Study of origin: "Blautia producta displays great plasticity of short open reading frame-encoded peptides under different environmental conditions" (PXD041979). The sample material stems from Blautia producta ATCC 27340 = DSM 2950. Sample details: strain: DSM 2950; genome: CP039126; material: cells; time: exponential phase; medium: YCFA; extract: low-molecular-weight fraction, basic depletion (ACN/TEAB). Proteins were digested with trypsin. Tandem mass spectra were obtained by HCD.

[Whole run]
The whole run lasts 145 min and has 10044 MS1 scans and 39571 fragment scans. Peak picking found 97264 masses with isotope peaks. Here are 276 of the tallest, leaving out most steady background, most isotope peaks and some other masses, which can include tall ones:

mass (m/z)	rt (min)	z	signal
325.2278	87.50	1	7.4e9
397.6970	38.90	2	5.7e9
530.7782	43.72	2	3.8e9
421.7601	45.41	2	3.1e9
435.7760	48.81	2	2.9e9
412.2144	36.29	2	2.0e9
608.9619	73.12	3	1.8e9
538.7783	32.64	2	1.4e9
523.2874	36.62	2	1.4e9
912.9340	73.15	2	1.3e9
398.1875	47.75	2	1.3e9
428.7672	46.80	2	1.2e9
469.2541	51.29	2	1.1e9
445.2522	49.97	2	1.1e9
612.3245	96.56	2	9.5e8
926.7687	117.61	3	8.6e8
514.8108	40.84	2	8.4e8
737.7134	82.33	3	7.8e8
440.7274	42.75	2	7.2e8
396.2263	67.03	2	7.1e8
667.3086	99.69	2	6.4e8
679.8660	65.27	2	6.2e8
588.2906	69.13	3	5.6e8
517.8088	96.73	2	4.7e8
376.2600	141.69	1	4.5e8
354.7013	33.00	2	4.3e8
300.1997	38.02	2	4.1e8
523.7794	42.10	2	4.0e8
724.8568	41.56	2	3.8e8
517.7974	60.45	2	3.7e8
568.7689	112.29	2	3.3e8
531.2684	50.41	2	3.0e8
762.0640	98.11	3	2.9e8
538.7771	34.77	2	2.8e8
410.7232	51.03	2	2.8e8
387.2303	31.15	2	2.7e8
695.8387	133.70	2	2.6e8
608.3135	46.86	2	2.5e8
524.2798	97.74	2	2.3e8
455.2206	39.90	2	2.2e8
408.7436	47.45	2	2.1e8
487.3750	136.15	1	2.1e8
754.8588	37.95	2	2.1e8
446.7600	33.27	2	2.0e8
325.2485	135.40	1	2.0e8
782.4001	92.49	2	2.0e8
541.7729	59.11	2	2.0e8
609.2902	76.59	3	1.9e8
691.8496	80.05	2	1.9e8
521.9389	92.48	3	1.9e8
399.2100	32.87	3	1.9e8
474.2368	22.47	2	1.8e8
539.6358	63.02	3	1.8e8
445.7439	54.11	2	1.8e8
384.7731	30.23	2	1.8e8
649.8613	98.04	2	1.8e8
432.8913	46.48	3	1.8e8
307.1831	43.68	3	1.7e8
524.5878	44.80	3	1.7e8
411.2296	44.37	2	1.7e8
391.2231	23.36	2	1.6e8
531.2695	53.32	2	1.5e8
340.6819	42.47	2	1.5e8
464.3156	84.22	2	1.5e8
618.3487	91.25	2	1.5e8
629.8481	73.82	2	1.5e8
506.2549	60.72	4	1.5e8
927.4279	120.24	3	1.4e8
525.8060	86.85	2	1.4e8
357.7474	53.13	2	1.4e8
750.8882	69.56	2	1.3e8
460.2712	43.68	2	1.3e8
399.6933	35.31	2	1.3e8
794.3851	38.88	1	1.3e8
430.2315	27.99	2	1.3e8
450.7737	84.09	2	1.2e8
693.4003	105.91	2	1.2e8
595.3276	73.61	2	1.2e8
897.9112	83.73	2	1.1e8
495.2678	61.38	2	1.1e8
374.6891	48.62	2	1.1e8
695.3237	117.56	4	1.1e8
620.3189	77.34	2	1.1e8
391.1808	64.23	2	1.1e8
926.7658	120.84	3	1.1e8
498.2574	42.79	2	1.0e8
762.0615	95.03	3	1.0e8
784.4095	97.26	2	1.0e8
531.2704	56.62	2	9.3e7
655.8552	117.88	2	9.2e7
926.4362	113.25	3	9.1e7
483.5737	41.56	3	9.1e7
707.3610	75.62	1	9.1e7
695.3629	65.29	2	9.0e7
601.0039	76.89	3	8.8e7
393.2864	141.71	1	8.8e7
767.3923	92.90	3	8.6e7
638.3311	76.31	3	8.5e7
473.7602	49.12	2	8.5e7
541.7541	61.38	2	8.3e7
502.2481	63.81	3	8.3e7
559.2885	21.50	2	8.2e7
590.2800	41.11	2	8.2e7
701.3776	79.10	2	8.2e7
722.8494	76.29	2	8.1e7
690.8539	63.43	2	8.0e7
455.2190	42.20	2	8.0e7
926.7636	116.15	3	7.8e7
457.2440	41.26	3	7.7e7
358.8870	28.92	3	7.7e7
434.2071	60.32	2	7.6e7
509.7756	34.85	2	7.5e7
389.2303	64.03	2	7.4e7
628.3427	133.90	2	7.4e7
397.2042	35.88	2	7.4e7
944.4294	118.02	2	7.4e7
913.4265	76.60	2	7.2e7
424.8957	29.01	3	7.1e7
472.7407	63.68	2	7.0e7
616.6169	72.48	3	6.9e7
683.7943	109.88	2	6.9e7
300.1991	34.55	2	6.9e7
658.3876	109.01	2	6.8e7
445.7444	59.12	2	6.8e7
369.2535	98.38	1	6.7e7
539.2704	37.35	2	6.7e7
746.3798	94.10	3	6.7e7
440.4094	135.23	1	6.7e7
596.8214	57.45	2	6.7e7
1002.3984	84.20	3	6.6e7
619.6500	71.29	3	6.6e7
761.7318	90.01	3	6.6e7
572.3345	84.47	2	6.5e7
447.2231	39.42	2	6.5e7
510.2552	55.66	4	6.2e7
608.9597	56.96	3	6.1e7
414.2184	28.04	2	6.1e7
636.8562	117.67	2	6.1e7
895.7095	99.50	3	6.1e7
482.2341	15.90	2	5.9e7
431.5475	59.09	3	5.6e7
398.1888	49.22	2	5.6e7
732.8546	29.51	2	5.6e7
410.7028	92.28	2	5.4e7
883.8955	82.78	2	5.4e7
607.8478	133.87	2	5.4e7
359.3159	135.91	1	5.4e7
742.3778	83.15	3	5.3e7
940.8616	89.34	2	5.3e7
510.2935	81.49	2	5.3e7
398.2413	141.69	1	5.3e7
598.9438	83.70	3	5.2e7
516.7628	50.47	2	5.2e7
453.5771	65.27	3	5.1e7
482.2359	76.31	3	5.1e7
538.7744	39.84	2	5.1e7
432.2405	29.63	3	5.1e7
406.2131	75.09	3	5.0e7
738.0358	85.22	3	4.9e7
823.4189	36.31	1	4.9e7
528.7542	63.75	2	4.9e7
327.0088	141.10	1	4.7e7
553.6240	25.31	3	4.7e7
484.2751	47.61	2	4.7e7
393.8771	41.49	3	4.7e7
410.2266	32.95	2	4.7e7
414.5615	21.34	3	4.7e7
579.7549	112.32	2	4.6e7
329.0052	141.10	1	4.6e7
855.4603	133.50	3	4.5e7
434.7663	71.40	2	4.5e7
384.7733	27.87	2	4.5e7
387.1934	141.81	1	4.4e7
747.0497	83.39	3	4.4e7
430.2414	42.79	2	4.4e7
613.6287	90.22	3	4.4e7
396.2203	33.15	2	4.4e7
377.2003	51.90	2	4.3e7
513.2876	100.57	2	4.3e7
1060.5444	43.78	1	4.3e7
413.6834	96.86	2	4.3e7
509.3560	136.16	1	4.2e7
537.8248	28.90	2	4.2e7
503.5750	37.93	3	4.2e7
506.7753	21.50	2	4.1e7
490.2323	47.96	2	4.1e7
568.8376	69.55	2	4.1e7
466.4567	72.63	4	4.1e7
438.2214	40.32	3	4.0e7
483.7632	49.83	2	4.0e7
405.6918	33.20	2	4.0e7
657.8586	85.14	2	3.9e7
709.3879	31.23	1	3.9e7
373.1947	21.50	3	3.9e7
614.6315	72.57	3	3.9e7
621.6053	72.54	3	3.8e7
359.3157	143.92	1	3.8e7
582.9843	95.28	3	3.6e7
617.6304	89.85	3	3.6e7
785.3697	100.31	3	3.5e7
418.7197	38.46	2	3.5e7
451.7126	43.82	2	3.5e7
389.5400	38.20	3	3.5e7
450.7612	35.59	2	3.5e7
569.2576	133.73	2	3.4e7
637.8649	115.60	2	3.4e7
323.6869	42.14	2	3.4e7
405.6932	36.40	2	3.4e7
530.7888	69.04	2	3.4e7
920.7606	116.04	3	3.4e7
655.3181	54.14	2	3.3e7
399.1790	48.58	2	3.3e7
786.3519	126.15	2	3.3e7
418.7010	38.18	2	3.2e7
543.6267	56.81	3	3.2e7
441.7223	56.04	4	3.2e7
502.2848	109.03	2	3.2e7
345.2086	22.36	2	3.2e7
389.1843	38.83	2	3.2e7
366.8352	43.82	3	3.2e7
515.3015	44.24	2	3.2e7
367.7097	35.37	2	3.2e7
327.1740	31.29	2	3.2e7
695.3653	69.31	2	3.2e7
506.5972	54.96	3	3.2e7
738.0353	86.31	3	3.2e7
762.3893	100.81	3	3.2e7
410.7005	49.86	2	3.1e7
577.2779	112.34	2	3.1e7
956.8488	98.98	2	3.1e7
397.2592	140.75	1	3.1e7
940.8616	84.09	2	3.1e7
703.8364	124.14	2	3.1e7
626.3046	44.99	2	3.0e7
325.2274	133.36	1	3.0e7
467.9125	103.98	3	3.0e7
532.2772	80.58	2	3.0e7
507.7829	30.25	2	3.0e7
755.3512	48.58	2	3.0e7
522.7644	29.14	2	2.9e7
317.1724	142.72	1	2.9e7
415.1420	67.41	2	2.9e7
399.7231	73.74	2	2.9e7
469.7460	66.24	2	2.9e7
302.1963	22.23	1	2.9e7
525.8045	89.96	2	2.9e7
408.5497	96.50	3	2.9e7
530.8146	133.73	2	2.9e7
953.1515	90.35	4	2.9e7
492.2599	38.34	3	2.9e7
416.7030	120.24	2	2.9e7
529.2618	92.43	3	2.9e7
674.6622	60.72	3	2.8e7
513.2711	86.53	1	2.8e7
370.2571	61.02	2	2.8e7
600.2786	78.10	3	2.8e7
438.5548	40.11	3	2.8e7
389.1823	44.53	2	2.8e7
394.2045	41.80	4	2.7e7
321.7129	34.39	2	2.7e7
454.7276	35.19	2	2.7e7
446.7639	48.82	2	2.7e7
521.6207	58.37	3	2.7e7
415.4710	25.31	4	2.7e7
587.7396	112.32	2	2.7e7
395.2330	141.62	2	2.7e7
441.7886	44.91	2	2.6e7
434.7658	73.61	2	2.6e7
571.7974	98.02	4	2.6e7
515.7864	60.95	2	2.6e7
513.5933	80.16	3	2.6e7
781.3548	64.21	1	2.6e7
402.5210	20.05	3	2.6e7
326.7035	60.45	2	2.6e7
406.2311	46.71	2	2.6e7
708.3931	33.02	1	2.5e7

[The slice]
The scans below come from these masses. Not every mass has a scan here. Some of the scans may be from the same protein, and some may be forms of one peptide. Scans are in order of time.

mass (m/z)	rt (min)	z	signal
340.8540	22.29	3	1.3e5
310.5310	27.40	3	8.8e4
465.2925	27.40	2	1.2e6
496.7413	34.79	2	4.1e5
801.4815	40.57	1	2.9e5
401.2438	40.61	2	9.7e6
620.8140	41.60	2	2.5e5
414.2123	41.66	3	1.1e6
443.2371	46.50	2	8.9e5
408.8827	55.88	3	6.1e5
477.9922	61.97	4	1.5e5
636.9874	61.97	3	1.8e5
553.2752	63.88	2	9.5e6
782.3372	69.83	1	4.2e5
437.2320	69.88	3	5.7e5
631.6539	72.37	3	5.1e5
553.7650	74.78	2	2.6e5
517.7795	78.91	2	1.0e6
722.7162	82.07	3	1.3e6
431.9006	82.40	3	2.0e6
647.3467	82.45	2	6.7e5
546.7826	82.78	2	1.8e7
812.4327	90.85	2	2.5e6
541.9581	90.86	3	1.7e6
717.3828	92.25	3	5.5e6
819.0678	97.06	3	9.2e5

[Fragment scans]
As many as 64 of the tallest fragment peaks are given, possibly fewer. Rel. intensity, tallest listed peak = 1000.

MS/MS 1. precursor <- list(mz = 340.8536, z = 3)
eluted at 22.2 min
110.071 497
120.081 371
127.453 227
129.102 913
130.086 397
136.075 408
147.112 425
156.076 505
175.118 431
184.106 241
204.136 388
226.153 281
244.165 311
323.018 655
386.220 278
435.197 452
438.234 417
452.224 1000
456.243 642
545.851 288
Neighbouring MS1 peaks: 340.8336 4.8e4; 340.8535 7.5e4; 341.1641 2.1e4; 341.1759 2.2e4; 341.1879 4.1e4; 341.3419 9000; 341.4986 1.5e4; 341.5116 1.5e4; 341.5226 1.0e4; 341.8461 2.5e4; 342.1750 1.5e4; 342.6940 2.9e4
Fragment annotation: 175.12 [y1] | 452.22 [y3] | 226.15 [b2] | 456.24 [b4] | 435.20 [y3-NH3] | 438.23 [b4-H2O] | 136.08 [imm Y]
Sequence: KPETINYR [likely, 80%]

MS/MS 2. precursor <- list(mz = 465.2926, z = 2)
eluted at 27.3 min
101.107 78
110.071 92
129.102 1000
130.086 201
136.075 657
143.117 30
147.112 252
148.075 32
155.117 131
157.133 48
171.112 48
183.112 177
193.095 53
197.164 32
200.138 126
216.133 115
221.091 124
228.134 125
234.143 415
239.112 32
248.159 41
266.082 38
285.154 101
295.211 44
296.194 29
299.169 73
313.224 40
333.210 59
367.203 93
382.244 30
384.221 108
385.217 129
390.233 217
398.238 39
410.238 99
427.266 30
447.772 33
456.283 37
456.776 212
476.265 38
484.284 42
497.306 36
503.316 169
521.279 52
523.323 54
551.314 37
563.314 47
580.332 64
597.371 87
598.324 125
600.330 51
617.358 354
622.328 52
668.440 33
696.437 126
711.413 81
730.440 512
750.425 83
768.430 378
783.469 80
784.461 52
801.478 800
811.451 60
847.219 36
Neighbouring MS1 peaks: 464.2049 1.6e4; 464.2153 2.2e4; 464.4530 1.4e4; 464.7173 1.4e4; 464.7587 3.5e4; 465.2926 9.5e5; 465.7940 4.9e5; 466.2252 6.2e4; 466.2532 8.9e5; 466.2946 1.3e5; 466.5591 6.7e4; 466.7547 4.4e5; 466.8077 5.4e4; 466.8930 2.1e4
Fragment annotation: 147.11 [y1] | 234.14 [y2] | 333.21 [y3] | 390.23 [y4] | 503.32 [y5] | 617.36 [y6] | 730.44 [y7] | 801.48 [y8] | 200.14 [b2] | 313.22 [b3] | 427.27 [b4] | 597.37 [b6] | 696.44 [b7] | 783.47 [b8] | 129.10 [y1-H2O] | 130.09 [y1-NH3] | 216.13 [y2-H2O] | 600.33 [y6-NH3] | 183.11 [b2-NH3] | 295.21 [b3-H2O] | 296.19 [b3-NH3] | 410.24 [b4-NH3] | 523.32 [b5-NH3] | 101.11 [a1] | 668.44 [a7] | 456.28 [precursor-H2O++] | 456.78 [precursor-NH3++] | 143.12 [internal-LG-CO] | 171.11 [internal-LG] | 228.13 [internal-IN] | 285.15 [internal-NLG] | 299.17 [internal-AIN] | 384.22 [internal-NLGV] | 398.24 [internal-INLG]
Sequence: KAINLGVSK [near certain, 99%]
Further peaks fit a co-eluting peptide: YGLNVHTK (2+), giving 221.09 [b2] | 248.16 [y2] | 385.22 [y3] | 484.28 [y4] | 598.32 [y5] | 711.41 [y6] | 768.43 [y7]

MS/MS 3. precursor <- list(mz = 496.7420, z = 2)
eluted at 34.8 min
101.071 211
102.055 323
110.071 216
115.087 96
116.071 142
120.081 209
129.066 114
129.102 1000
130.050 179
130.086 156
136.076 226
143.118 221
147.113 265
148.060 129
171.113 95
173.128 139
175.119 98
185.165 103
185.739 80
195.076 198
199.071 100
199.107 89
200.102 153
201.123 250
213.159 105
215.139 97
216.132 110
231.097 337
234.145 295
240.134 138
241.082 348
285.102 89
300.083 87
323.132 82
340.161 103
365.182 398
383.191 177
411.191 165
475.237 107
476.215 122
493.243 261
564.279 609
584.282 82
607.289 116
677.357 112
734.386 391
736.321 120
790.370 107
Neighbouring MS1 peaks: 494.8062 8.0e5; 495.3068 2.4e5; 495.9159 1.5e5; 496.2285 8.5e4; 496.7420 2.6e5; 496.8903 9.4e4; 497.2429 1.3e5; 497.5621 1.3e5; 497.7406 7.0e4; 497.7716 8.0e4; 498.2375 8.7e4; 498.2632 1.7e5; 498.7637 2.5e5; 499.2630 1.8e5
Fragment annotation: 147.11 [y1] | 234.15 [y2] | 365.18 [y3] | 493.24 [y4] | 564.28 [y5] | 677.36 [y6] | 734.39 [y7] | 129.10 [y1-H2O] | 130.09 [y1-NH3] | 216.13 [y2-H2O] | 475.24 [y4-H2O] | 476.22 [y4-NH3] | 241.08 [b2-H2O] | 411.19 [b4-H2O] | 102.06 [a1] | 231.10 [a2] | 143.12 [internal-GL-CO] | 171.11 [internal-GL] | 200.10 [internal-AQ] | 101.07 [imm Q]
Sequence: EEGLAQMSK [near certain, 99%]

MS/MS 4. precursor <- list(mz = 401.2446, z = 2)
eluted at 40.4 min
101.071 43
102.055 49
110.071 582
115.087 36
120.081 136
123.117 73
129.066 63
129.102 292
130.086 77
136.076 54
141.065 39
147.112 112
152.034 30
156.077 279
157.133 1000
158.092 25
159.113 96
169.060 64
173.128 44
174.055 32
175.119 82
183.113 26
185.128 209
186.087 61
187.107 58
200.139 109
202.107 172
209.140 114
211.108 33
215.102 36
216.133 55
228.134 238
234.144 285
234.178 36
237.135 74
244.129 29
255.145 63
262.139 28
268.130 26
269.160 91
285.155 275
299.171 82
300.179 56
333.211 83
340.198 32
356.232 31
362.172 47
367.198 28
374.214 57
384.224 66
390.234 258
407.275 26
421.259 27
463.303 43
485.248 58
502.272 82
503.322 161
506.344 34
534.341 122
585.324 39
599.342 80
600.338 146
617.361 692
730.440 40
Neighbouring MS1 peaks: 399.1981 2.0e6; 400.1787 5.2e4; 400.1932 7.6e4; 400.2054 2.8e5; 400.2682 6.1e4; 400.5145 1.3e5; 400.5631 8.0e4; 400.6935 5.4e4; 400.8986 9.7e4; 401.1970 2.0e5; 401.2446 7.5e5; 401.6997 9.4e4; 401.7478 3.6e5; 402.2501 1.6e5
Against scan 2, the neutral mass is about 128.10 Da lighter. Recurring here: scan 2's y1, y2, y3, y4, y5, y6 and y7. Moved by the same mass: scan 2's b3 to 185.13 (b2 here), b4 to 299.17 (b3 here).
Fragment annotation: 147.11 [y1] | 234.14 [y2] | 333.21 [y3] | 390.23 [y4] | 503.32 [y5] | 617.36 [y6] | 730.44 [y7] | 185.13 [b2] | 299.17 [b3] | 129.10 [y1-H2O] | 130.09 [y1-NH3] | 216.13 [y2-H2O] | 187.11 [y4-NH3++] | 600.34 [y6-NH3] | 300.18 [y6-H2O++] | 157.13 [a2] | 200.14 [internal-IN-CO] | 228.13 [internal-IN] | 244.13 [internal-GVS] | 285.16 [internal-NLG] | 384.22 [internal-NLGV]
Sequence: AINLGVSK [near certain, 99%]

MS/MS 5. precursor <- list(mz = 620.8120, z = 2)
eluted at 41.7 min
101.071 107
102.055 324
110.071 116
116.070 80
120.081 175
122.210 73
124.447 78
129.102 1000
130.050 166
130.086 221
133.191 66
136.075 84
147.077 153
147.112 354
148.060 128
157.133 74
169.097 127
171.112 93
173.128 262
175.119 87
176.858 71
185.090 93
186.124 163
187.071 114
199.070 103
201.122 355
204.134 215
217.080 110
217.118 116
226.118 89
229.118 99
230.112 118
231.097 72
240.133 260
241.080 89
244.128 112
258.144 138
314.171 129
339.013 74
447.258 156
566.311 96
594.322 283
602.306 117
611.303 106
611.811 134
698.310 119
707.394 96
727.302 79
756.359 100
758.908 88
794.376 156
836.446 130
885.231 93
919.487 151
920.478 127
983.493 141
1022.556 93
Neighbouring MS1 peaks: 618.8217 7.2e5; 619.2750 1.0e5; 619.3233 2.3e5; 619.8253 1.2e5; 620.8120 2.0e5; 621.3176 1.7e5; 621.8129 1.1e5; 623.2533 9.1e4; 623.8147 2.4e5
Fragment annotation: 147.11 [y1] | 204.13 [y2] | 447.26 [y5] | 594.32 [y6] | 836.45 [y8] | 983.49 [y9] | 258.14 [b2] | 794.38 [b6] | 129.10 [y1-H2O] | 130.09 [y1-NH3] | 186.12 [y2-H2O] | 919.49 [y9-CH4SO] | 240.13 [b2-H2O] | 102.06 [a1] | 611.81 [precursor-H2O++] | 226.12 [internal-GSV-H2O] | 244.13 [internal-GSV] | 120.08 [imm F]
Sequence: EKM[Oxidation]ELFGSVGK [very likely, 90%]

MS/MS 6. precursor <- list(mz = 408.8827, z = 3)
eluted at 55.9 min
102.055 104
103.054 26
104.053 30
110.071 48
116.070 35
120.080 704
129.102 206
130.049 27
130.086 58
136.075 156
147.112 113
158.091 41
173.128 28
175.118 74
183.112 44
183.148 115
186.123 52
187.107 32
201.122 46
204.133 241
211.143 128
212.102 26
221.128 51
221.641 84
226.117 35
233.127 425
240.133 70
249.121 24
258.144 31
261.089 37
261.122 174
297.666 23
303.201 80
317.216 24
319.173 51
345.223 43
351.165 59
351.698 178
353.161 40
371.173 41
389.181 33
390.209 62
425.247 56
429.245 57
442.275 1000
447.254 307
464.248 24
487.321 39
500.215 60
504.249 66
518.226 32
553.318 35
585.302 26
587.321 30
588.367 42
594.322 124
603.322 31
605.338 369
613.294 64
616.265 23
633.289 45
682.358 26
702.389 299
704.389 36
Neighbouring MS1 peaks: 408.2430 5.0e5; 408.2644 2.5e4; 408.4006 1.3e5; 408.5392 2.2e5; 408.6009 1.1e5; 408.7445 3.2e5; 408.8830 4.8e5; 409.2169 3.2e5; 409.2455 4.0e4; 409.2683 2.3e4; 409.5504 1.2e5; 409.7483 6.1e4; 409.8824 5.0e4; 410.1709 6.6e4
Relative to scan 5, this peptide measures about 15.98 Da lighter. Shared peaks include that scan's b2, y1, y2, y5 and y6.
Fragment annotation: 147.11 [y1] | 204.13 [y2] | 303.20 [y3] | 447.25 [y5] | 594.32 [y6] | 297.67 [y6++] | 258.14 [b2] | 389.18 [b3] | 518.23 [b4] | 129.10 [y1-H2O] | 130.09 [y1-NH3] | 186.12 [y2-H2O] | 187.11 [y2-NH3] | 429.25 [y5-H2O] | 240.13 [b2-H2O] | 371.17 [b3-H2O] | 500.22 [b4-H2O] | 613.29 [b5-H2O] | 102.06 [a1] | 104.05 [imm M] | 120.08 [imm F]
Sequence: EKMELFGSVGK [near certain, 99%]
Further peaks fit a co-eluting peptide: LPYPGLR (2+), giving 175.12 [y1] | 211.14 [b2] | 345.22 [y3] | 442.28 [y4] | 605.34 [y5] | 702.39 [y6]

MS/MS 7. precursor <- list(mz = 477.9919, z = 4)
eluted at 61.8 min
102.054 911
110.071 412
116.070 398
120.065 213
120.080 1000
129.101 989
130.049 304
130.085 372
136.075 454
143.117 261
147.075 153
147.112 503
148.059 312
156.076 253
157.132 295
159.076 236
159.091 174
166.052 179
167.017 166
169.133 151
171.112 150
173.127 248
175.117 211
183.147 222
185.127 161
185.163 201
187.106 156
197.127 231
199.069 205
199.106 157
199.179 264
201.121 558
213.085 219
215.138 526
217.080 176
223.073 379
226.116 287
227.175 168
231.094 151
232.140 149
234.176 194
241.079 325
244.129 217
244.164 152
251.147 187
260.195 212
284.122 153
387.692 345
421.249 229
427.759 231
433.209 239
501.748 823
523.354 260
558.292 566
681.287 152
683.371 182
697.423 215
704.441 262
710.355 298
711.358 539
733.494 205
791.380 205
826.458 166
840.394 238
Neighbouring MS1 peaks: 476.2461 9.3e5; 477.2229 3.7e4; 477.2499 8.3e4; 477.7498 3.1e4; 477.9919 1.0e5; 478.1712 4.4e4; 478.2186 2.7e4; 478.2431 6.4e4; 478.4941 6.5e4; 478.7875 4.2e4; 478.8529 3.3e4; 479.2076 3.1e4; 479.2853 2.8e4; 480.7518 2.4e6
Fragment annotation: 175.12 [y1] | 232.14 [y2] | 387.69 [y6++] | 501.75 [y8++] | 558.29 [y9++] | 681.29 [b5] | 102.05 [imm E] | 120.08 [imm F]
Sequence: M[Oxidation]KFEELLLDREQEGR [very likely, 90%]

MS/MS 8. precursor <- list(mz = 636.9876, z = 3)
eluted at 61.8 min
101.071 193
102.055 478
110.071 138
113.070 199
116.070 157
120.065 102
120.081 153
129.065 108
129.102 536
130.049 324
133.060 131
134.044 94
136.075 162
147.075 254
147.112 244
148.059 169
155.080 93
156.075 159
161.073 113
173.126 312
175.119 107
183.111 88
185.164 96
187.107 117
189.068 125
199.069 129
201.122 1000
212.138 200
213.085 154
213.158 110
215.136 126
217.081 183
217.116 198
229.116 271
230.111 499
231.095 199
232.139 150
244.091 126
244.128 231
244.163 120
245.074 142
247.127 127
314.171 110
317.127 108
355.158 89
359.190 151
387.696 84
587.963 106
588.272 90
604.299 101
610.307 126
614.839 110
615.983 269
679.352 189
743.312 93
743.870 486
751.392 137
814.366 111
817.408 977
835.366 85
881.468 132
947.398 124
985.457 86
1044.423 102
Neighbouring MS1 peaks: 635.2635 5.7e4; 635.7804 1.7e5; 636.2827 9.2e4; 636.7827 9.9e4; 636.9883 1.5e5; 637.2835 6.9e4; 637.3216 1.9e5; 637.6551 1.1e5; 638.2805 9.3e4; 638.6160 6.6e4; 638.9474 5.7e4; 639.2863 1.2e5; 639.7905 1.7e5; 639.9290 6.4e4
The same neutral mass as scan 7, in a different charge state and at about the same time. Recurring here: that scan's y1, y2 and y6++.
Fragment annotation: 175.12 [y1] | 232.14 [y2] | 387.70 [y6++] | 614.84 [y10++] | 679.35 [y11++] | 743.87 [y12++] | 817.41 [y13++] | 881.47 [y14++] | 985.46 [y8-NH3] | 212.14 [b2-CH4SO] | 101.07 [imm Q] | 102.06 [imm E] | 120.08 [imm F]
Sequence: M[Oxidation]KFEELLLDREQEGR [near certain, 99%]

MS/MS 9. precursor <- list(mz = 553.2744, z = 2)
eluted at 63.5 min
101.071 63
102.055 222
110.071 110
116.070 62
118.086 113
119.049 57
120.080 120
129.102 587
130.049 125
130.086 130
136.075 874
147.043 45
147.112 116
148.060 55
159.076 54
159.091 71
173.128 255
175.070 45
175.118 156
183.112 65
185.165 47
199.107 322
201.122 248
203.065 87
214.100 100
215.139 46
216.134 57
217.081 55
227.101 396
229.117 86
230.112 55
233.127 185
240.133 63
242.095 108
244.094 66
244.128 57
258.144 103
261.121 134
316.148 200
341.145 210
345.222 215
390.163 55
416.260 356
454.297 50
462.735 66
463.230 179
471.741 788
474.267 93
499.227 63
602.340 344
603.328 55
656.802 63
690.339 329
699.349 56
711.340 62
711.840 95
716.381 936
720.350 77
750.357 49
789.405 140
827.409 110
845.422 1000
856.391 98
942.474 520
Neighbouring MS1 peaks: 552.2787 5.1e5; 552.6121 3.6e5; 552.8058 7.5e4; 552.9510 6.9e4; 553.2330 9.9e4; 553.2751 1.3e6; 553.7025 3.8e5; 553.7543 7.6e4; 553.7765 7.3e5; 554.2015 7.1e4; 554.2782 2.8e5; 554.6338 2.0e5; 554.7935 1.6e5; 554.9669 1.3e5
Fragment annotation: 175.12 [y1] | 345.22 [y3] | 416.26 [y4] | 602.34 [y5] | 716.38 [y6] | 845.42 [y7] | 942.47 [y8] | 471.74 [y8++] | 261.12 [b2] | 390.16 [b3] | 699.35 [y6-NH3] | 827.41 [y7-H2O] | 462.74 [y8-H2O++] | 463.23 [y8-NH3++] | 233.13 [a2] | 199.11 [internal-PE-CO] | 227.10 [internal-PE] | 341.15 [internal-PEN] | 102.06 [imm E] | 136.08 [imm Y] | 159.09 [imm W]
Sequence: YPENWAGLR [near certain, 99%]

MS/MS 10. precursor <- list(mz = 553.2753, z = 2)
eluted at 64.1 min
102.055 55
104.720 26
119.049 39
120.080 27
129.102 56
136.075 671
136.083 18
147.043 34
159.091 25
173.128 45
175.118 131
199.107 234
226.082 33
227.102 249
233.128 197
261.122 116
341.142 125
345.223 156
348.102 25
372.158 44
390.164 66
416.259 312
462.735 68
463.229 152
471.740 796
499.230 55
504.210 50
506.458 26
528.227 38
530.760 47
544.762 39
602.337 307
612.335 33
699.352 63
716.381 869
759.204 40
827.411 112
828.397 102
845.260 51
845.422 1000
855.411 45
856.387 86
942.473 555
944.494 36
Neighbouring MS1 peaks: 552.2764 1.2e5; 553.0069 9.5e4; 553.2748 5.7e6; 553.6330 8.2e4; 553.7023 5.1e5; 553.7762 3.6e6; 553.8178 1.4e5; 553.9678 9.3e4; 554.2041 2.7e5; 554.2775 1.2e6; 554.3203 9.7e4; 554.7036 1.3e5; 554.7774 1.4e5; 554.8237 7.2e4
Same precursor as scan 9. The peaks in common include scan 9's y1, y3, y4, y5, y6, y7, y8 and y8++.
Fragment annotation: 175.12 [y1] | 345.22 [y3] | 416.26 [y4] | 602.34 [y5] | 716.38 [y6] | 845.42 [y7] | 942.47 [y8] | 471.74 [y8++] | 261.12 [b2] | 390.16 [b3] | 504.21 [b4] | 699.35 [y6-NH3] | 827.41 [y7-H2O] | 828.40 [y7-NH3] | 462.74 [y8-H2O++] | 463.23 [y8-NH3++] | 233.13 [a2] | 544.76 [precursor-NH3++] | 199.11 [internal-PE-CO] | 227.10 [internal-PE] | 341.14 [internal-PEN] | 102.06 [imm E] | 136.08 [imm Y] | 159.09 [imm W]
Sequence: YPENWAGLR [near certain, 99%]

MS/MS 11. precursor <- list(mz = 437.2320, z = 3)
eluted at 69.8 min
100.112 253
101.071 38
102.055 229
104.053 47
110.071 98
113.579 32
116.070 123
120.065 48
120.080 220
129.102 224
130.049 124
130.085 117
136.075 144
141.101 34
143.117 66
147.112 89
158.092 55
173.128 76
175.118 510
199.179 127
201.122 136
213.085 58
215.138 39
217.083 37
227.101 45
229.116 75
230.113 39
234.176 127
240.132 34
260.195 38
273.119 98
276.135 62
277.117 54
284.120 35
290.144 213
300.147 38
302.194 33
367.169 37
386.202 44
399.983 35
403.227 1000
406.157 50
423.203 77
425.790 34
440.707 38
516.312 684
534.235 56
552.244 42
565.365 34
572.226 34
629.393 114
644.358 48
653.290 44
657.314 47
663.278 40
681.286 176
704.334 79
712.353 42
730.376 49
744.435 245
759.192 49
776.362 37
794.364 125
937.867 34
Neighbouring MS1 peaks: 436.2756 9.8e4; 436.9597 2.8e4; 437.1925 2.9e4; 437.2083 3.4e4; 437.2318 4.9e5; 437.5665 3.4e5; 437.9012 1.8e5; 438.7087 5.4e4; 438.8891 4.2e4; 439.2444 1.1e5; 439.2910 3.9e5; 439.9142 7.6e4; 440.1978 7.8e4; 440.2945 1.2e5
Fragment annotation: 175.12 [y1] | 290.14 [y2] | 403.23 [y3] | 516.31 [y4] | 629.39 [y5] | 276.14 [b2] | 423.20 [b3] | 552.24 [b4] | 681.29 [b5] | 794.36 [b6] | 158.09 [y1-NH3] | 273.12 [y2-NH3] | 386.20 [y3-NH3] | 534.24 [b4-H2O] | 663.28 [b5-H2O] | 730.38 [b6-CH4SO] | 776.36 [b6-H2O] | 653.29 [a5] | 201.12 [internal-LD-CO] | 229.12 [internal-LD] | 277.12 [internal-FE] | 406.16 [internal-FEE] | 102.06 [imm E] | 104.05 [imm M] | 120.08 [imm F]
Sequence: M[Oxidation]KFEELLLDR [near certain, 99%]

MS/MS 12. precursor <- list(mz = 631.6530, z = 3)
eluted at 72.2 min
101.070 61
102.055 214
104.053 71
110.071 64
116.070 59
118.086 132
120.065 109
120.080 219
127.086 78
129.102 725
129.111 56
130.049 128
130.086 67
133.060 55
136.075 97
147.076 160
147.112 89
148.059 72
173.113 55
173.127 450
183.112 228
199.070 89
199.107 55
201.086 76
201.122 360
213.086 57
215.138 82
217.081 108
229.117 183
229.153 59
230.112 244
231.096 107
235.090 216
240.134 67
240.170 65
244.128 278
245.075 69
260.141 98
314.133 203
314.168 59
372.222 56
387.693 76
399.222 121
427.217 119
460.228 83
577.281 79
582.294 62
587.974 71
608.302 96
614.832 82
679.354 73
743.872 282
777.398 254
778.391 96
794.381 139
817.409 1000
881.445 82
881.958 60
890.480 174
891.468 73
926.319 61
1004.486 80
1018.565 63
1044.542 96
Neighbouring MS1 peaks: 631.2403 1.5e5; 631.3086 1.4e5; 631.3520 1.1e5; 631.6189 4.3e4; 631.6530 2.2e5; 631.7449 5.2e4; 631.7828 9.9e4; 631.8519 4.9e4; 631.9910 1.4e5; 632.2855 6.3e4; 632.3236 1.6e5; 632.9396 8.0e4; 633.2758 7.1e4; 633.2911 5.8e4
Against scan 8, the neutral mass is about 16.00 Da lighter. Recurring here: that scan's y6++, y10++, y11++, y12++ and y13++.
Fragment annotation: 387.69 [y6++] | 614.83 [y10++] | 679.35 [y11++] | 743.87 [y12++] | 817.41 [y13++] | 881.45 [y14++] | 587.97 [y14+++] | 260.14 [b2] | 778.39 [b6] | 891.47 [b7] | 101.07 [imm Q] | 102.06 [imm E] | 104.05 [imm M] | 120.08 [imm F]
Sequence: MKFEELLLDREQEGR [near certain, 99%]

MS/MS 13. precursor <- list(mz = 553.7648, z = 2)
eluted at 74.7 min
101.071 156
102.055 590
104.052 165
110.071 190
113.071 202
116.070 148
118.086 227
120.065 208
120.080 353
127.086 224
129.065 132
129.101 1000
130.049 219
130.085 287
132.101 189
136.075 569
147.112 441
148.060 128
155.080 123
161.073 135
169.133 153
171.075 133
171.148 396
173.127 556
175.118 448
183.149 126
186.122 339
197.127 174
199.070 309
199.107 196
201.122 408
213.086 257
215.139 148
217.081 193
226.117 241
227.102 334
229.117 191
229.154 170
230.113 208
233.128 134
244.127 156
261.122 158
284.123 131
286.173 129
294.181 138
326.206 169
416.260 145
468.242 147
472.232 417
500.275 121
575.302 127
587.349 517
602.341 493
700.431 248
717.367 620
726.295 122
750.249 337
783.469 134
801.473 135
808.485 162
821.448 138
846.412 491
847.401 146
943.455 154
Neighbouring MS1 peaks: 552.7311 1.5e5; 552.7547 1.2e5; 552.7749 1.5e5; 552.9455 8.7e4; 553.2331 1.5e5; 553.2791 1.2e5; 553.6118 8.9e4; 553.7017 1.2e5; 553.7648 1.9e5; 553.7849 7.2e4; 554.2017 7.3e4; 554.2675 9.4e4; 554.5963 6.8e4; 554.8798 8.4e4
Compared with scan 10, this peptide measures about 0.98 Da heavier. Shared peaks include that scan's b2, y1, y4 and y5. Moved by the same mass, divided by the ion's charge: scan 10's y6 to 717.37, y7 to 846.41, y8 to 943.46, y8++ to 472.23.
Fragment annotation: 175.12 [y1] | 416.26 [y4] | 602.34 [y5] | 717.37 [y6] | 846.41 [y7] | 943.46 [y8] | 472.23 [y8++] | 261.12 [b2] | 233.13 [a2] | 102.06 [imm E] | 136.08 [imm Y]
Sequence: YPEN[Deamidated]WAGLR [near certain, 99%]

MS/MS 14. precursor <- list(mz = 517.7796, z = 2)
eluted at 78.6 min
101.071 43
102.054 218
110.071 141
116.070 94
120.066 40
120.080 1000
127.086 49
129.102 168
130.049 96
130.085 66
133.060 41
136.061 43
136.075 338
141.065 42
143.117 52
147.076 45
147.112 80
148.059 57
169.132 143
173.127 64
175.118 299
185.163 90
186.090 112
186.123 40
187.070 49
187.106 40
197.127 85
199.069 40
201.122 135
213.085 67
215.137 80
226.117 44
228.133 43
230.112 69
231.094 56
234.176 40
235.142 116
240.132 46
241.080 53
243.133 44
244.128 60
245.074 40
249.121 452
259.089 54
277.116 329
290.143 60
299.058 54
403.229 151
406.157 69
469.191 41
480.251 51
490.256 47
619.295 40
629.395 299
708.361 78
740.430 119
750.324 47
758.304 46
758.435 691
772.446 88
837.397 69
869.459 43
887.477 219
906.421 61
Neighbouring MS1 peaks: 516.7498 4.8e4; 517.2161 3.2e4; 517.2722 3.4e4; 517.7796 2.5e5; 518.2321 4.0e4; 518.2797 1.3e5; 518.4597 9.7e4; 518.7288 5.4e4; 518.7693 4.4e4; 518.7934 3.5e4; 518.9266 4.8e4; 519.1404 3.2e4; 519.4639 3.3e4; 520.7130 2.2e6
Relative to scan 11, this peptide measures about 275.13 Da lighter. Recurring here: that scan's y1, y2, y3 and y5. Shifted by that mass: scan 11's b4 to 277.12 (b2 here), b5 to 406.16 (b3 here).
Fragment annotation: 175.12 [y1] | 290.14 [y2] | 403.23 [y3] | 629.40 [y5] | 758.44 [y6] | 887.48 [y7] | 277.12 [b2] | 406.16 [b3] | 740.43 [y6-H2O] | 869.46 [y7-H2O] | 249.12 [a2] | 215.14 [internal-EL-CO] | 231.09 [internal-EE-CO] | 241.08 [internal-EE-H2O] | 243.13 [internal-EL] | 259.09 [internal-EE] | 102.05 [imm E] | 120.08 [imm F]
Sequence: FEELLLDR [near certain, 99%]

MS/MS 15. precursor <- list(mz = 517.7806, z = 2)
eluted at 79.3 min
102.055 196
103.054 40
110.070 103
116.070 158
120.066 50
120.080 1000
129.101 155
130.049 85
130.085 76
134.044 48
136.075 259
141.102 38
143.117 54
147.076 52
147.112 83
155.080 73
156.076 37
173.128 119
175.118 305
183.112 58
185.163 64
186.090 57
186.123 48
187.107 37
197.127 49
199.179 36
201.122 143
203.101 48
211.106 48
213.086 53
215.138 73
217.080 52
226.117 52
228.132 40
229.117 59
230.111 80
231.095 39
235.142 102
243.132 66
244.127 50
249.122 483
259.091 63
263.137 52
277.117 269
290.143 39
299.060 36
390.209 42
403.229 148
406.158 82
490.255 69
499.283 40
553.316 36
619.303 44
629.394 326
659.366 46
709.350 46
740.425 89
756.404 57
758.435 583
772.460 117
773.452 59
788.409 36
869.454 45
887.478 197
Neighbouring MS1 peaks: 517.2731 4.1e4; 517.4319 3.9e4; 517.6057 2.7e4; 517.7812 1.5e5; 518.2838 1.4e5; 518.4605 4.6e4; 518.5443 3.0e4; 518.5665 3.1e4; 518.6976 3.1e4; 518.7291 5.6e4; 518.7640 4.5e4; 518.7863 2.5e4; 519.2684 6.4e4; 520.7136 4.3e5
Same precursor as scan 14. Recurring here: scan 14's b2, b3, y1, y2, y3, y5, y6 and y7.
Fragment annotation: 175.12 [y1] | 290.14 [y2] | 403.23 [y3] | 629.39 [y5] | 758.44 [y6] | 887.48 [y7] | 277.12 [b2] | 406.16 [b3] | 499.28 [y4-NH3] | 740.43 [y6-H2O] | 249.12 [a2] | 201.12 [internal-LD-CO] | 215.14 [internal-EL-CO] | 229.12 [internal-LD] | 231.10 [internal-EE-CO] | 243.13 [internal-EL] | 259.09 [internal-EE] | 102.06 [imm E] | 120.08 [imm F]
Sequence: FEELLLDR [near certain, 99%]

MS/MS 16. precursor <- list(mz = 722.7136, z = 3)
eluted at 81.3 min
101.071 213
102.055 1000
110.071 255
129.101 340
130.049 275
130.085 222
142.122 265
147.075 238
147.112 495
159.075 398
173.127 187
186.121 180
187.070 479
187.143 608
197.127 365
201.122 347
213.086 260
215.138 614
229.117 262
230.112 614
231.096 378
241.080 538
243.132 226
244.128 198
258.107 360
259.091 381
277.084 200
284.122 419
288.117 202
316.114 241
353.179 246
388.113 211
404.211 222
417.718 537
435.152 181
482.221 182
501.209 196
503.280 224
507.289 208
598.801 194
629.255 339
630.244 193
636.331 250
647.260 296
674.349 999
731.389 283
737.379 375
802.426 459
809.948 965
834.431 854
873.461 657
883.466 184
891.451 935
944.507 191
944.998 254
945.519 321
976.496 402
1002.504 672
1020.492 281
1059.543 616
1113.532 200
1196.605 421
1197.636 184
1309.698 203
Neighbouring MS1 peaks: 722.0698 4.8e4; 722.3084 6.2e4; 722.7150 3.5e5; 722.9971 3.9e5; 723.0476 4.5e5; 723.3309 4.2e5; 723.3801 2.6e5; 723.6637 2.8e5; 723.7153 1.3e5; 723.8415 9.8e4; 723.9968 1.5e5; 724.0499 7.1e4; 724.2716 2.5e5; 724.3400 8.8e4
Fragment annotation: 147.11 [y1] | 674.35 [y6] | 1059.54 [y11] | 1196.61 [y12] | 598.80 [y12++] | 809.95 [y16++] | 883.47 [y17++] | 976.50 [y19++] | 215.14 [b2] | 129.10 [y1-H2O] | 130.09 [y1-NH3] | 197.13 [b2-H2O] | 187.14 [a2] | 284.12 [internal-PAD] | 288.12 [internal-TGE] | 435.15 [internal-TGEM[Oxidation]] | 102.06 [imm E] | 110.07 [imm H]
Sequence: LTGEM[Oxidation]PLVLHGGTGIPADMIK [very likely, 90%]

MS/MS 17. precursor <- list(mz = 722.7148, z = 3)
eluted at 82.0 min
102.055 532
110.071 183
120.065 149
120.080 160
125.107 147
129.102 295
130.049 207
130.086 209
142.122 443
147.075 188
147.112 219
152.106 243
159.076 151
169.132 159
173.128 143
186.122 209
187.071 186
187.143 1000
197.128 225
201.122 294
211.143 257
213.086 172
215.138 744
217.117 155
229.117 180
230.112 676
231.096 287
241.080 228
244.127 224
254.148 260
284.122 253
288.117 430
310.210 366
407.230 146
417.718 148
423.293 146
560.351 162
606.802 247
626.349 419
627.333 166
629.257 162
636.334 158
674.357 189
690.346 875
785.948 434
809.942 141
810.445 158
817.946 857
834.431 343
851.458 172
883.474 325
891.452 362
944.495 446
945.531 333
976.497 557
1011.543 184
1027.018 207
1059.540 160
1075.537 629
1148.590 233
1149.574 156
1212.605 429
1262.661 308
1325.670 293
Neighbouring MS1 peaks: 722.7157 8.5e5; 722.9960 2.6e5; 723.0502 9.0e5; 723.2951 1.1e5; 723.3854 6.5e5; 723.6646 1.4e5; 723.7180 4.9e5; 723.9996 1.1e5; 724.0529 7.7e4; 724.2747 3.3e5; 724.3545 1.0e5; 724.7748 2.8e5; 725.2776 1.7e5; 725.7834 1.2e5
Same precursor as scan 16. A modification may sit on another residue here, which would move the fragments between the two sites. Recurring here: scan 16's b2, y1, y17++ and y19++.
Fragment annotation: 147.11 [y1] | 407.23 [y3] | 690.35 [y6] | 1075.54 [y11] | 1212.61 [y12] | 606.80 [y12++] | 1325.67 [y13] | 817.95 [y16++] | 883.47 [y17++] | 976.50 [y19++] | 1027.02 [y20++] | 215.14 [b2] | 129.10 [y1-H2O] | 130.09 [y1-NH3] | 626.35 [y6-CH4SO] | 1011.54 [y11-CH4SO] | 785.95 [y16-CH4SO++] | 944.50 [y19-CH4SO++] | 197.13 [b2-H2O] | 254.15 [b3-H2O] | 187.14 [a2] | 159.08 [internal-TG] | 187.07 [internal-GE] | 211.14 [internal-PL] | 284.12 [internal-PAD] | 288.12 [internal-TGE] | 310.21 [internal-PLV] | 423.29 [internal-PLVL] | 560.35 [internal-PLVLH] | 102.06 [imm E] | 110.07 [imm H]
Sequence: LTGEMPLVLHGGTGIPADM[Oxidation]IK [near certain, 99%]

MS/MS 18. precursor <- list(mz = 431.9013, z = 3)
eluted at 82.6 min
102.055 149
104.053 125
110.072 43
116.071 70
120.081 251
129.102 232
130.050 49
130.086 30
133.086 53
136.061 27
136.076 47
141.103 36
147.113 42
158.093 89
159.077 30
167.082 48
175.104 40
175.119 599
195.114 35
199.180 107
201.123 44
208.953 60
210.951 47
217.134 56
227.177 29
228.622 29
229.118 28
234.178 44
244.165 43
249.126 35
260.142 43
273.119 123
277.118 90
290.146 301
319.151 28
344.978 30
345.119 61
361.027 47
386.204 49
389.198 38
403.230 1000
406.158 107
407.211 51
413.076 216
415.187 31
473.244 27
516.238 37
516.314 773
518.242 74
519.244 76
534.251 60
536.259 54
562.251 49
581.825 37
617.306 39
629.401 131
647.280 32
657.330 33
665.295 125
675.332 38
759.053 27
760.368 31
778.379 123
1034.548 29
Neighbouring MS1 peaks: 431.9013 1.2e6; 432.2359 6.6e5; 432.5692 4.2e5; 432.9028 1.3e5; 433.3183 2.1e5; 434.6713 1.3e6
Against scan 11, the neutral mass is about 15.99 Da lighter. The peaks in common include that scan's y1, y2, y3, y4 and y5. Shifted by that mass: scan 11's b2 to 260.14, b3 to 407.21, b4 to 536.26, b5 to 665.30, b6 to 778.38.
Fragment annotation: 175.12 [y1] | 290.15 [y2] | 403.23 [y3] | 516.31 [y4] | 629.40 [y5] | 1034.55 [y8] | 581.83 [y9++] | 260.14 [b2] | 407.21 [b3] | 536.26 [b4] | 665.30 [b5] | 778.38 [b6] | 158.09 [y1-NH3] | 273.12 [y2-NH3] | 386.20 [y3-NH3] | 389.20 [b3-H2O] | 518.24 [b4-H2O] | 647.28 [b5-H2O] | 760.37 [b6-H2O] | 199.18 [internal-LL-CO] | 201.12 [internal-LD-CO] | 227.18 [internal-LL] | 229.12 [internal-LD] | 249.13 [internal-FE-CO] | 277.12 [internal-FE] | 406.16 [internal-FEE] | 519.24 [internal-FEEL] | 102.06 [imm E] | 104.05 [imm M] | 120.08 [imm F]
Sequence: MKFEELLLDR [near certain, 99%]

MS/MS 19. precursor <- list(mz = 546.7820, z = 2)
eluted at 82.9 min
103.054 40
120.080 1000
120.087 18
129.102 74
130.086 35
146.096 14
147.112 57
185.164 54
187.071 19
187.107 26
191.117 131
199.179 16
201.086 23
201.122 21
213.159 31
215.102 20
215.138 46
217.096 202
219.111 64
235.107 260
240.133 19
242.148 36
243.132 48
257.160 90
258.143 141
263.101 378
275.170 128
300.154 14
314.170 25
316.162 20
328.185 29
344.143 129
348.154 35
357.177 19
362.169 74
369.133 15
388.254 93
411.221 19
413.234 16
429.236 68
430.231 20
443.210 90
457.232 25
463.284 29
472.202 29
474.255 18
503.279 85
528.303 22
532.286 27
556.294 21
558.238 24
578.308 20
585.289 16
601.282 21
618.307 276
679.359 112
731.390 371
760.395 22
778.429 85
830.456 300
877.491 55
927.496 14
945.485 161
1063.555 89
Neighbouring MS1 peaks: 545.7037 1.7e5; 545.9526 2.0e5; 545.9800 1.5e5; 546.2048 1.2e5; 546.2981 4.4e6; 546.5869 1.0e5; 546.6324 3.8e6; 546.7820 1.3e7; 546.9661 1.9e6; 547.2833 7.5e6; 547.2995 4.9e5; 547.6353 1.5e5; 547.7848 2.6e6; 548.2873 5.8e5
Fragment annotation: 147.11 [y1] | 275.17 [y2] | 388.25 [y3] | 503.28 [y4] | 618.31 [y5] | 731.39 [y6] | 830.46 [y7] | 945.49 [y8] | 263.10 [b2] | 362.17 [b3] | 129.10 [y1-H2O] | 130.09 [y1-NH3] | 257.16 [y2-H2O] | 258.14 [y2-NH3] | 601.28 [y5-NH3] | 235.11 [a2] | 185.16 [internal-VL-CO] | 187.11 [internal-DV-CO] | 213.16 [internal-VL] | 215.10 [internal-DV] | 242.15 [internal-IQ] | 328.19 [internal-DVL] | 344.14 [internal-LDD] | 357.18 [internal-DIQ] | 443.21 [internal-DVLD] | 472.20 [internal-DDIQ] | 120.08 [imm F]
Sequence: FDVLDDIQK [near certain, 99%]
Further peaks fit a co-eluting peptide: FAELLGEVVTDSTKK (3+), giving 219.11 [b2] | 348.15 [b3] | 463.28 [y4] | 578.31 [y5] | 679.36 [y6] | 778.43 [y7] | 877.49 [y8] | 1063.56 [y10]

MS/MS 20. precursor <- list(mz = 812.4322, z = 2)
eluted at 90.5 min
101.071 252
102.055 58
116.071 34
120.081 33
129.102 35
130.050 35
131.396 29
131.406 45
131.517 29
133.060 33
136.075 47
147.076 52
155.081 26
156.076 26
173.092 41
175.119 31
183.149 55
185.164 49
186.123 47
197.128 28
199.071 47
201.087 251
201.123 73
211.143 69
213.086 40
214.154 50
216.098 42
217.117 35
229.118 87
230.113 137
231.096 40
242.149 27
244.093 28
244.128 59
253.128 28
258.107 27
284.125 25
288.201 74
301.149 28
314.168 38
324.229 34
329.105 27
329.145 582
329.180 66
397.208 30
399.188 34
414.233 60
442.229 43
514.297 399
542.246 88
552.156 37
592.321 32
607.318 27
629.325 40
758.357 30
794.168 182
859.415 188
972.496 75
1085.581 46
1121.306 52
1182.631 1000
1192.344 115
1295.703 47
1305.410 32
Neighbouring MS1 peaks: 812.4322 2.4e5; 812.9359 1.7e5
Fragment annotation: 175.12 [y1] | 288.20 [y2] | 514.30 [y4] | 629.33 [y5] | 758.36 [y6] | 859.42 [y7] | 972.50 [y8] | 1085.58 [y9] | 1182.63 [y10] | 1295.70 [y11] | 201.09 [b2] | 329.15 [b3] | 442.23 [b4] | 173.09 [a2] | 301.15 [a3] | 414.23 [a4] | 183.15 [internal-IP-CO] | 211.14 [internal-IP] | 213.09 [internal-DP] | 214.15 [internal-QI-CO] | 230.11 [internal-EQ-CO] | 231.10 [internal-TE] | 242.15 [internal-QI] | 258.11 [internal-EQ] | 324.23 [internal-IPL] | 101.07 [imm Q] | 102.06 [imm E]
Sequence: AEQIPLITEDPELR [near certain, 99%]

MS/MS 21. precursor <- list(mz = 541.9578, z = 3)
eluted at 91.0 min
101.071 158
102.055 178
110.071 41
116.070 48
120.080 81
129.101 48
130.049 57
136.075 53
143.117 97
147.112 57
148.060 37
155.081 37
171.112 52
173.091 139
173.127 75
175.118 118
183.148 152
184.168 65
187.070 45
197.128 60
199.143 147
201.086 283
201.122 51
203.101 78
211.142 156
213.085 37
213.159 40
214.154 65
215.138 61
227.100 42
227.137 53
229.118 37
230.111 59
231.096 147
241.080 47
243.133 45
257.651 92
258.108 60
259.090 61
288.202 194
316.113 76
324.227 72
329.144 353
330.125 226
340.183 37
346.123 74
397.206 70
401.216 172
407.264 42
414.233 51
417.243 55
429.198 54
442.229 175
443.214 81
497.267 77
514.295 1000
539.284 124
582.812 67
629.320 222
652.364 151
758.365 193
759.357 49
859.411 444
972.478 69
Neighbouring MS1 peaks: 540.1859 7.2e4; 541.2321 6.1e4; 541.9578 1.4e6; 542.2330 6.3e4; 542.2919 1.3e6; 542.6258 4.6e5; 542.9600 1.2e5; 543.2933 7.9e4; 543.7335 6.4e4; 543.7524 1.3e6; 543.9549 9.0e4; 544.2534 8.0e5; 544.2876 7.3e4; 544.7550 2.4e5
The same neutral mass as scan 20, in a different charge state and at about the same time. The peaks in common include that scan's b3, b4, y1, y2, y4, y5, y6 and y7.
Fragment annotation: 175.12 [y1] | 288.20 [y2] | 417.24 [y3] | 514.30 [y4] | 257.65 [y4++] | 629.32 [y5] | 758.37 [y6] | 859.41 [y7] | 201.09 [b2] | 329.14 [b3] | 442.23 [b4] | 539.28 [b5] | 652.36 [b6] | 497.27 [y4-NH3] | 582.81 [y10-H2O++] | 173.09 [a2] | 414.23 [a4] | 183.15 [internal-IP-CO] | 197.13 [internal-IT-H2O] | 203.10 [internal-TE-CO] | 211.14 [internal-IP] | 213.09 [internal-DP] | 215.14 [internal-IT] | 227.10 [internal-PE] | 230.11 [internal-EQ-CO] | 231.10 [internal-TE] | 243.13 [internal-EL] | 258.11 [internal-EQ] | 324.23 [internal-IPL] | 340.18 [internal-PEL] | 346.12 [internal-TED] | 101.07 [imm Q] | 102.06 [imm E]
Sequence: AEQIPLITEDPELR [near certain, 99%]

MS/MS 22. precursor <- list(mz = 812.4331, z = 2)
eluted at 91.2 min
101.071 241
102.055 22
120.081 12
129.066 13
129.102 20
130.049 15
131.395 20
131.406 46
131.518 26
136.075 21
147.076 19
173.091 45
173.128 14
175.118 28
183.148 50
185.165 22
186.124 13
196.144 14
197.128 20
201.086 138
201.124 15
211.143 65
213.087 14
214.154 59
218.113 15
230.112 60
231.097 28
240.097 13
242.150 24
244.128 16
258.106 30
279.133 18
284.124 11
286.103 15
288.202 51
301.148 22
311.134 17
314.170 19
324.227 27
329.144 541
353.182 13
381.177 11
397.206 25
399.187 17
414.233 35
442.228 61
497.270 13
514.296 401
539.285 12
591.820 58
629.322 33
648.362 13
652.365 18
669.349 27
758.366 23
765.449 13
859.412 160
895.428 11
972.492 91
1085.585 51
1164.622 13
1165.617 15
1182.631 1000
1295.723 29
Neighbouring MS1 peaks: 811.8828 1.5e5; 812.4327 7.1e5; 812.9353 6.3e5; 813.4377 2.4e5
The same neutral mass as scan 21, in a different charge state and at about the same time. Recurring here: scan 21's b5, b6, y1, y2, y4, y5, y6 and y7.
Fragment annotation: 175.12 [y1] | 288.20 [y2] | 514.30 [y4] | 629.32 [y5] | 758.37 [y6] | 859.41 [y7] | 972.49 [y8] | 1085.59 [y9] | 1182.63 [y10] | 591.82 [y10++] | 1295.72 [y11] | 648.36 [y11++] | 201.09 [b2] | 329.14 [b3] | 442.23 [b4] | 539.29 [b5] | 652.37 [b6] | 765.45 [b7] | 497.27 [y4-NH3] | 1164.62 [y10-H2O] | 311.13 [b3-H2O] | 173.09 [a2] | 301.15 [a3] | 414.23 [a4] | 183.15 [internal-IP-CO] | 211.14 [internal-IP] | 213.09 [internal-DP] | 214.15 [internal-QI-CO] | 230.11 [internal-EQ-CO] | 231.10 [internal-TE] | 240.10 [internal-EQ-H2O] | 242.15 [internal-QI] | 258.11 [internal-EQ] | 324.23 [internal-IPL] | 101.07 [imm Q] | 102.06 [imm E] | 1165.62 [y10-H2O iso1]
Sequence: AEQIPLITEDPELR [near certain, 99%]

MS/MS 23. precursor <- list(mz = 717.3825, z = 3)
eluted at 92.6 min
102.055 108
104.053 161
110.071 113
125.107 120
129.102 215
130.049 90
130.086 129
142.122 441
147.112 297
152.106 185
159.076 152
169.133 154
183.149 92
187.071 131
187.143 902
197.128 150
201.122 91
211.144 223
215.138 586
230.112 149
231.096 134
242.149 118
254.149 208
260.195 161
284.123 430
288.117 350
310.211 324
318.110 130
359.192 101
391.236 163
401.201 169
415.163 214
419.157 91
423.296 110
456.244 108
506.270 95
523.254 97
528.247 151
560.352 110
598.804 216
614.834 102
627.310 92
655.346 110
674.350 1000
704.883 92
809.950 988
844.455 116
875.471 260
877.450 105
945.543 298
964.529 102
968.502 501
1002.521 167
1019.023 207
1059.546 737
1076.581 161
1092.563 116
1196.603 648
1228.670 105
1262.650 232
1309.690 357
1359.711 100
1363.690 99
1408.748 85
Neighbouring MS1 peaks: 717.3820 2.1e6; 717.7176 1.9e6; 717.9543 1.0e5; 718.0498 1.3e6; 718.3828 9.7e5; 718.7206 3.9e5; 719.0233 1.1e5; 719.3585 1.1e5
Compared with scan 16, this peptide measures about 15.99 Da lighter. Shared peaks include scan 16's b2, y1, y6, y11, y12, y12++ and y16++. Moved by the same mass, divided by the ion's charge: that scan's y17++ to 875.47, y19++ to 968.50.
Fragment annotation: 147.11 [y1] | 260.20 [y2] | 391.24 [y3] | 674.35 [y6] | 844.46 [y8] | 1002.52 [y10] | 1059.55 [y11] | 1196.60 [y12] | 598.80 [y12++] | 1309.69 [y13] | 655.35 [y13++] | 1408.75 [y14] | 704.88 [y14++] | 809.95 [y16++] | 875.47 [y17++] | 968.50 [y19++] | 1019.02 [y20++] | 215.14 [b2] | 401.20 [b4] | 1363.69 [b14] | 129.10 [y1-H2O] | 130.09 [y1-NH3] | 197.13 [b2-H2O] | 254.15 [b3-H2O] | 187.14 [a2] | 159.08 [internal-TG] | 183.15 [internal-PL-CO] | 187.07 [internal-GE] | 211.14 [internal-PL] | 284.12 [internal-PAD] | 288.12 [internal-TGE] | 310.21 [internal-PLV] | 318.11 [internal-GEM] | 415.16 [internal-GEMP] | 419.16 [internal-TGEM] | 423.30 [internal-PLVL] | 528.25 [internal-PADMI] | 560.35 [internal-PLVLH] | 102.06 [imm E] | 104.05 [imm M] | 110.07 [imm H]
Sequence: LTGEMPLVLHGGTGIPADMIK [near certain, 99%]

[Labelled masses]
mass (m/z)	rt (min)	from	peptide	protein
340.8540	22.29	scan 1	KPETINYR (uncertain)	rpoC, if the peptide is right
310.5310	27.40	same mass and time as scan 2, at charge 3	KAINLGVSK	fba
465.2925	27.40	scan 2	KAINLGVSK	fba
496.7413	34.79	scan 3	EEGLAQMSK	Rpn family recombination-promoting nuclease/putative transposase (A0ABX6JCY8)
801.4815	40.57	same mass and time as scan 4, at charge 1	AINLGVSK	fba
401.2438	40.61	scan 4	AINLGVSK	fba
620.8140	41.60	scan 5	EKM[Oxidation]ELFGSVGK	fba
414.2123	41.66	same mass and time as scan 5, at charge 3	EKM[Oxidation]ELFGSVGK	fba
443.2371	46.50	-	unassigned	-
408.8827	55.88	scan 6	EKMELFGSVGK	fba
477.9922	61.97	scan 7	M[Oxidation]KFEELLLDREQEGR	Rpn family recombination-promoting nuclease/putative transposase (A0ABX6JCY8)
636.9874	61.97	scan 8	M[Oxidation]KFEELLLDREQEGR	Rpn family recombination-promoting nuclease/putative transposase (A0ABX6JCY8)
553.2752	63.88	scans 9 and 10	YPENWAGLR	fba
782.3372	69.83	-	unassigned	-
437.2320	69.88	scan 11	M[Oxidation]KFEELLLDR	Rpn family recombination-promoting nuclease/putative transposase (A0ABX6JCY8)
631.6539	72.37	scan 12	MKFEELLLDREQEGR	Rpn family recombination-promoting nuclease/putative transposase (A0ABX6JCY8)
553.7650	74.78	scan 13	YPEN[Deamidated]WAGLR	fba
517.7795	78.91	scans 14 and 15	FEELLLDR	Rpn family recombination-promoting nuclease/putative transposase (A0ABX6JCY8)
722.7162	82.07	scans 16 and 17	LTGEMPLVLHGGTGIPADM[Oxidation]IK	fba
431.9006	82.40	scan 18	MKFEELLLDR	Rpn family recombination-promoting nuclease/putative transposase (A0ABX6JCY8)
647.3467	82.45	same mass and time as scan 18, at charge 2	MKFEELLLDR	Rpn family recombination-promoting nuclease/putative transposase (A0ABX6JCY8)
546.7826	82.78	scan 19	FDVLDDIQK	fba
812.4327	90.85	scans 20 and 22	AEQIPLITEDPELR	Rpn family recombination-promoting nuclease/putative transposase (A0ABX6JCY8)
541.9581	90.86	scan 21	AEQIPLITEDPELR	Rpn family recombination-promoting nuclease/putative transposase (A0ABX6JCY8)
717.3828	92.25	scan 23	LTGEMPLVLHGGTGIPADMIK	fba
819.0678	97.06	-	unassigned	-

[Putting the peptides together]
- Scans 2, 4, 5, 6, 9, 10, 13, 16, 17, 19 and 23: 6 peptides of Class II fructose-1,6-bisphosphate aldolase (fba, A0ABX6J8I1). These scans cover residues 180-227 and 276-286 of its 289 residues.
- Scans 3, 7, 8, 11, 12, 14, 15, 18, 20, 21 and 22: 5 peptides of Rpn family recombination-promoting nuclease/putative transposase (GXM18_22530, A0ABX6JCY8). These scans cover residues 212-226, 235-243 and 254-267 of its 276 residues.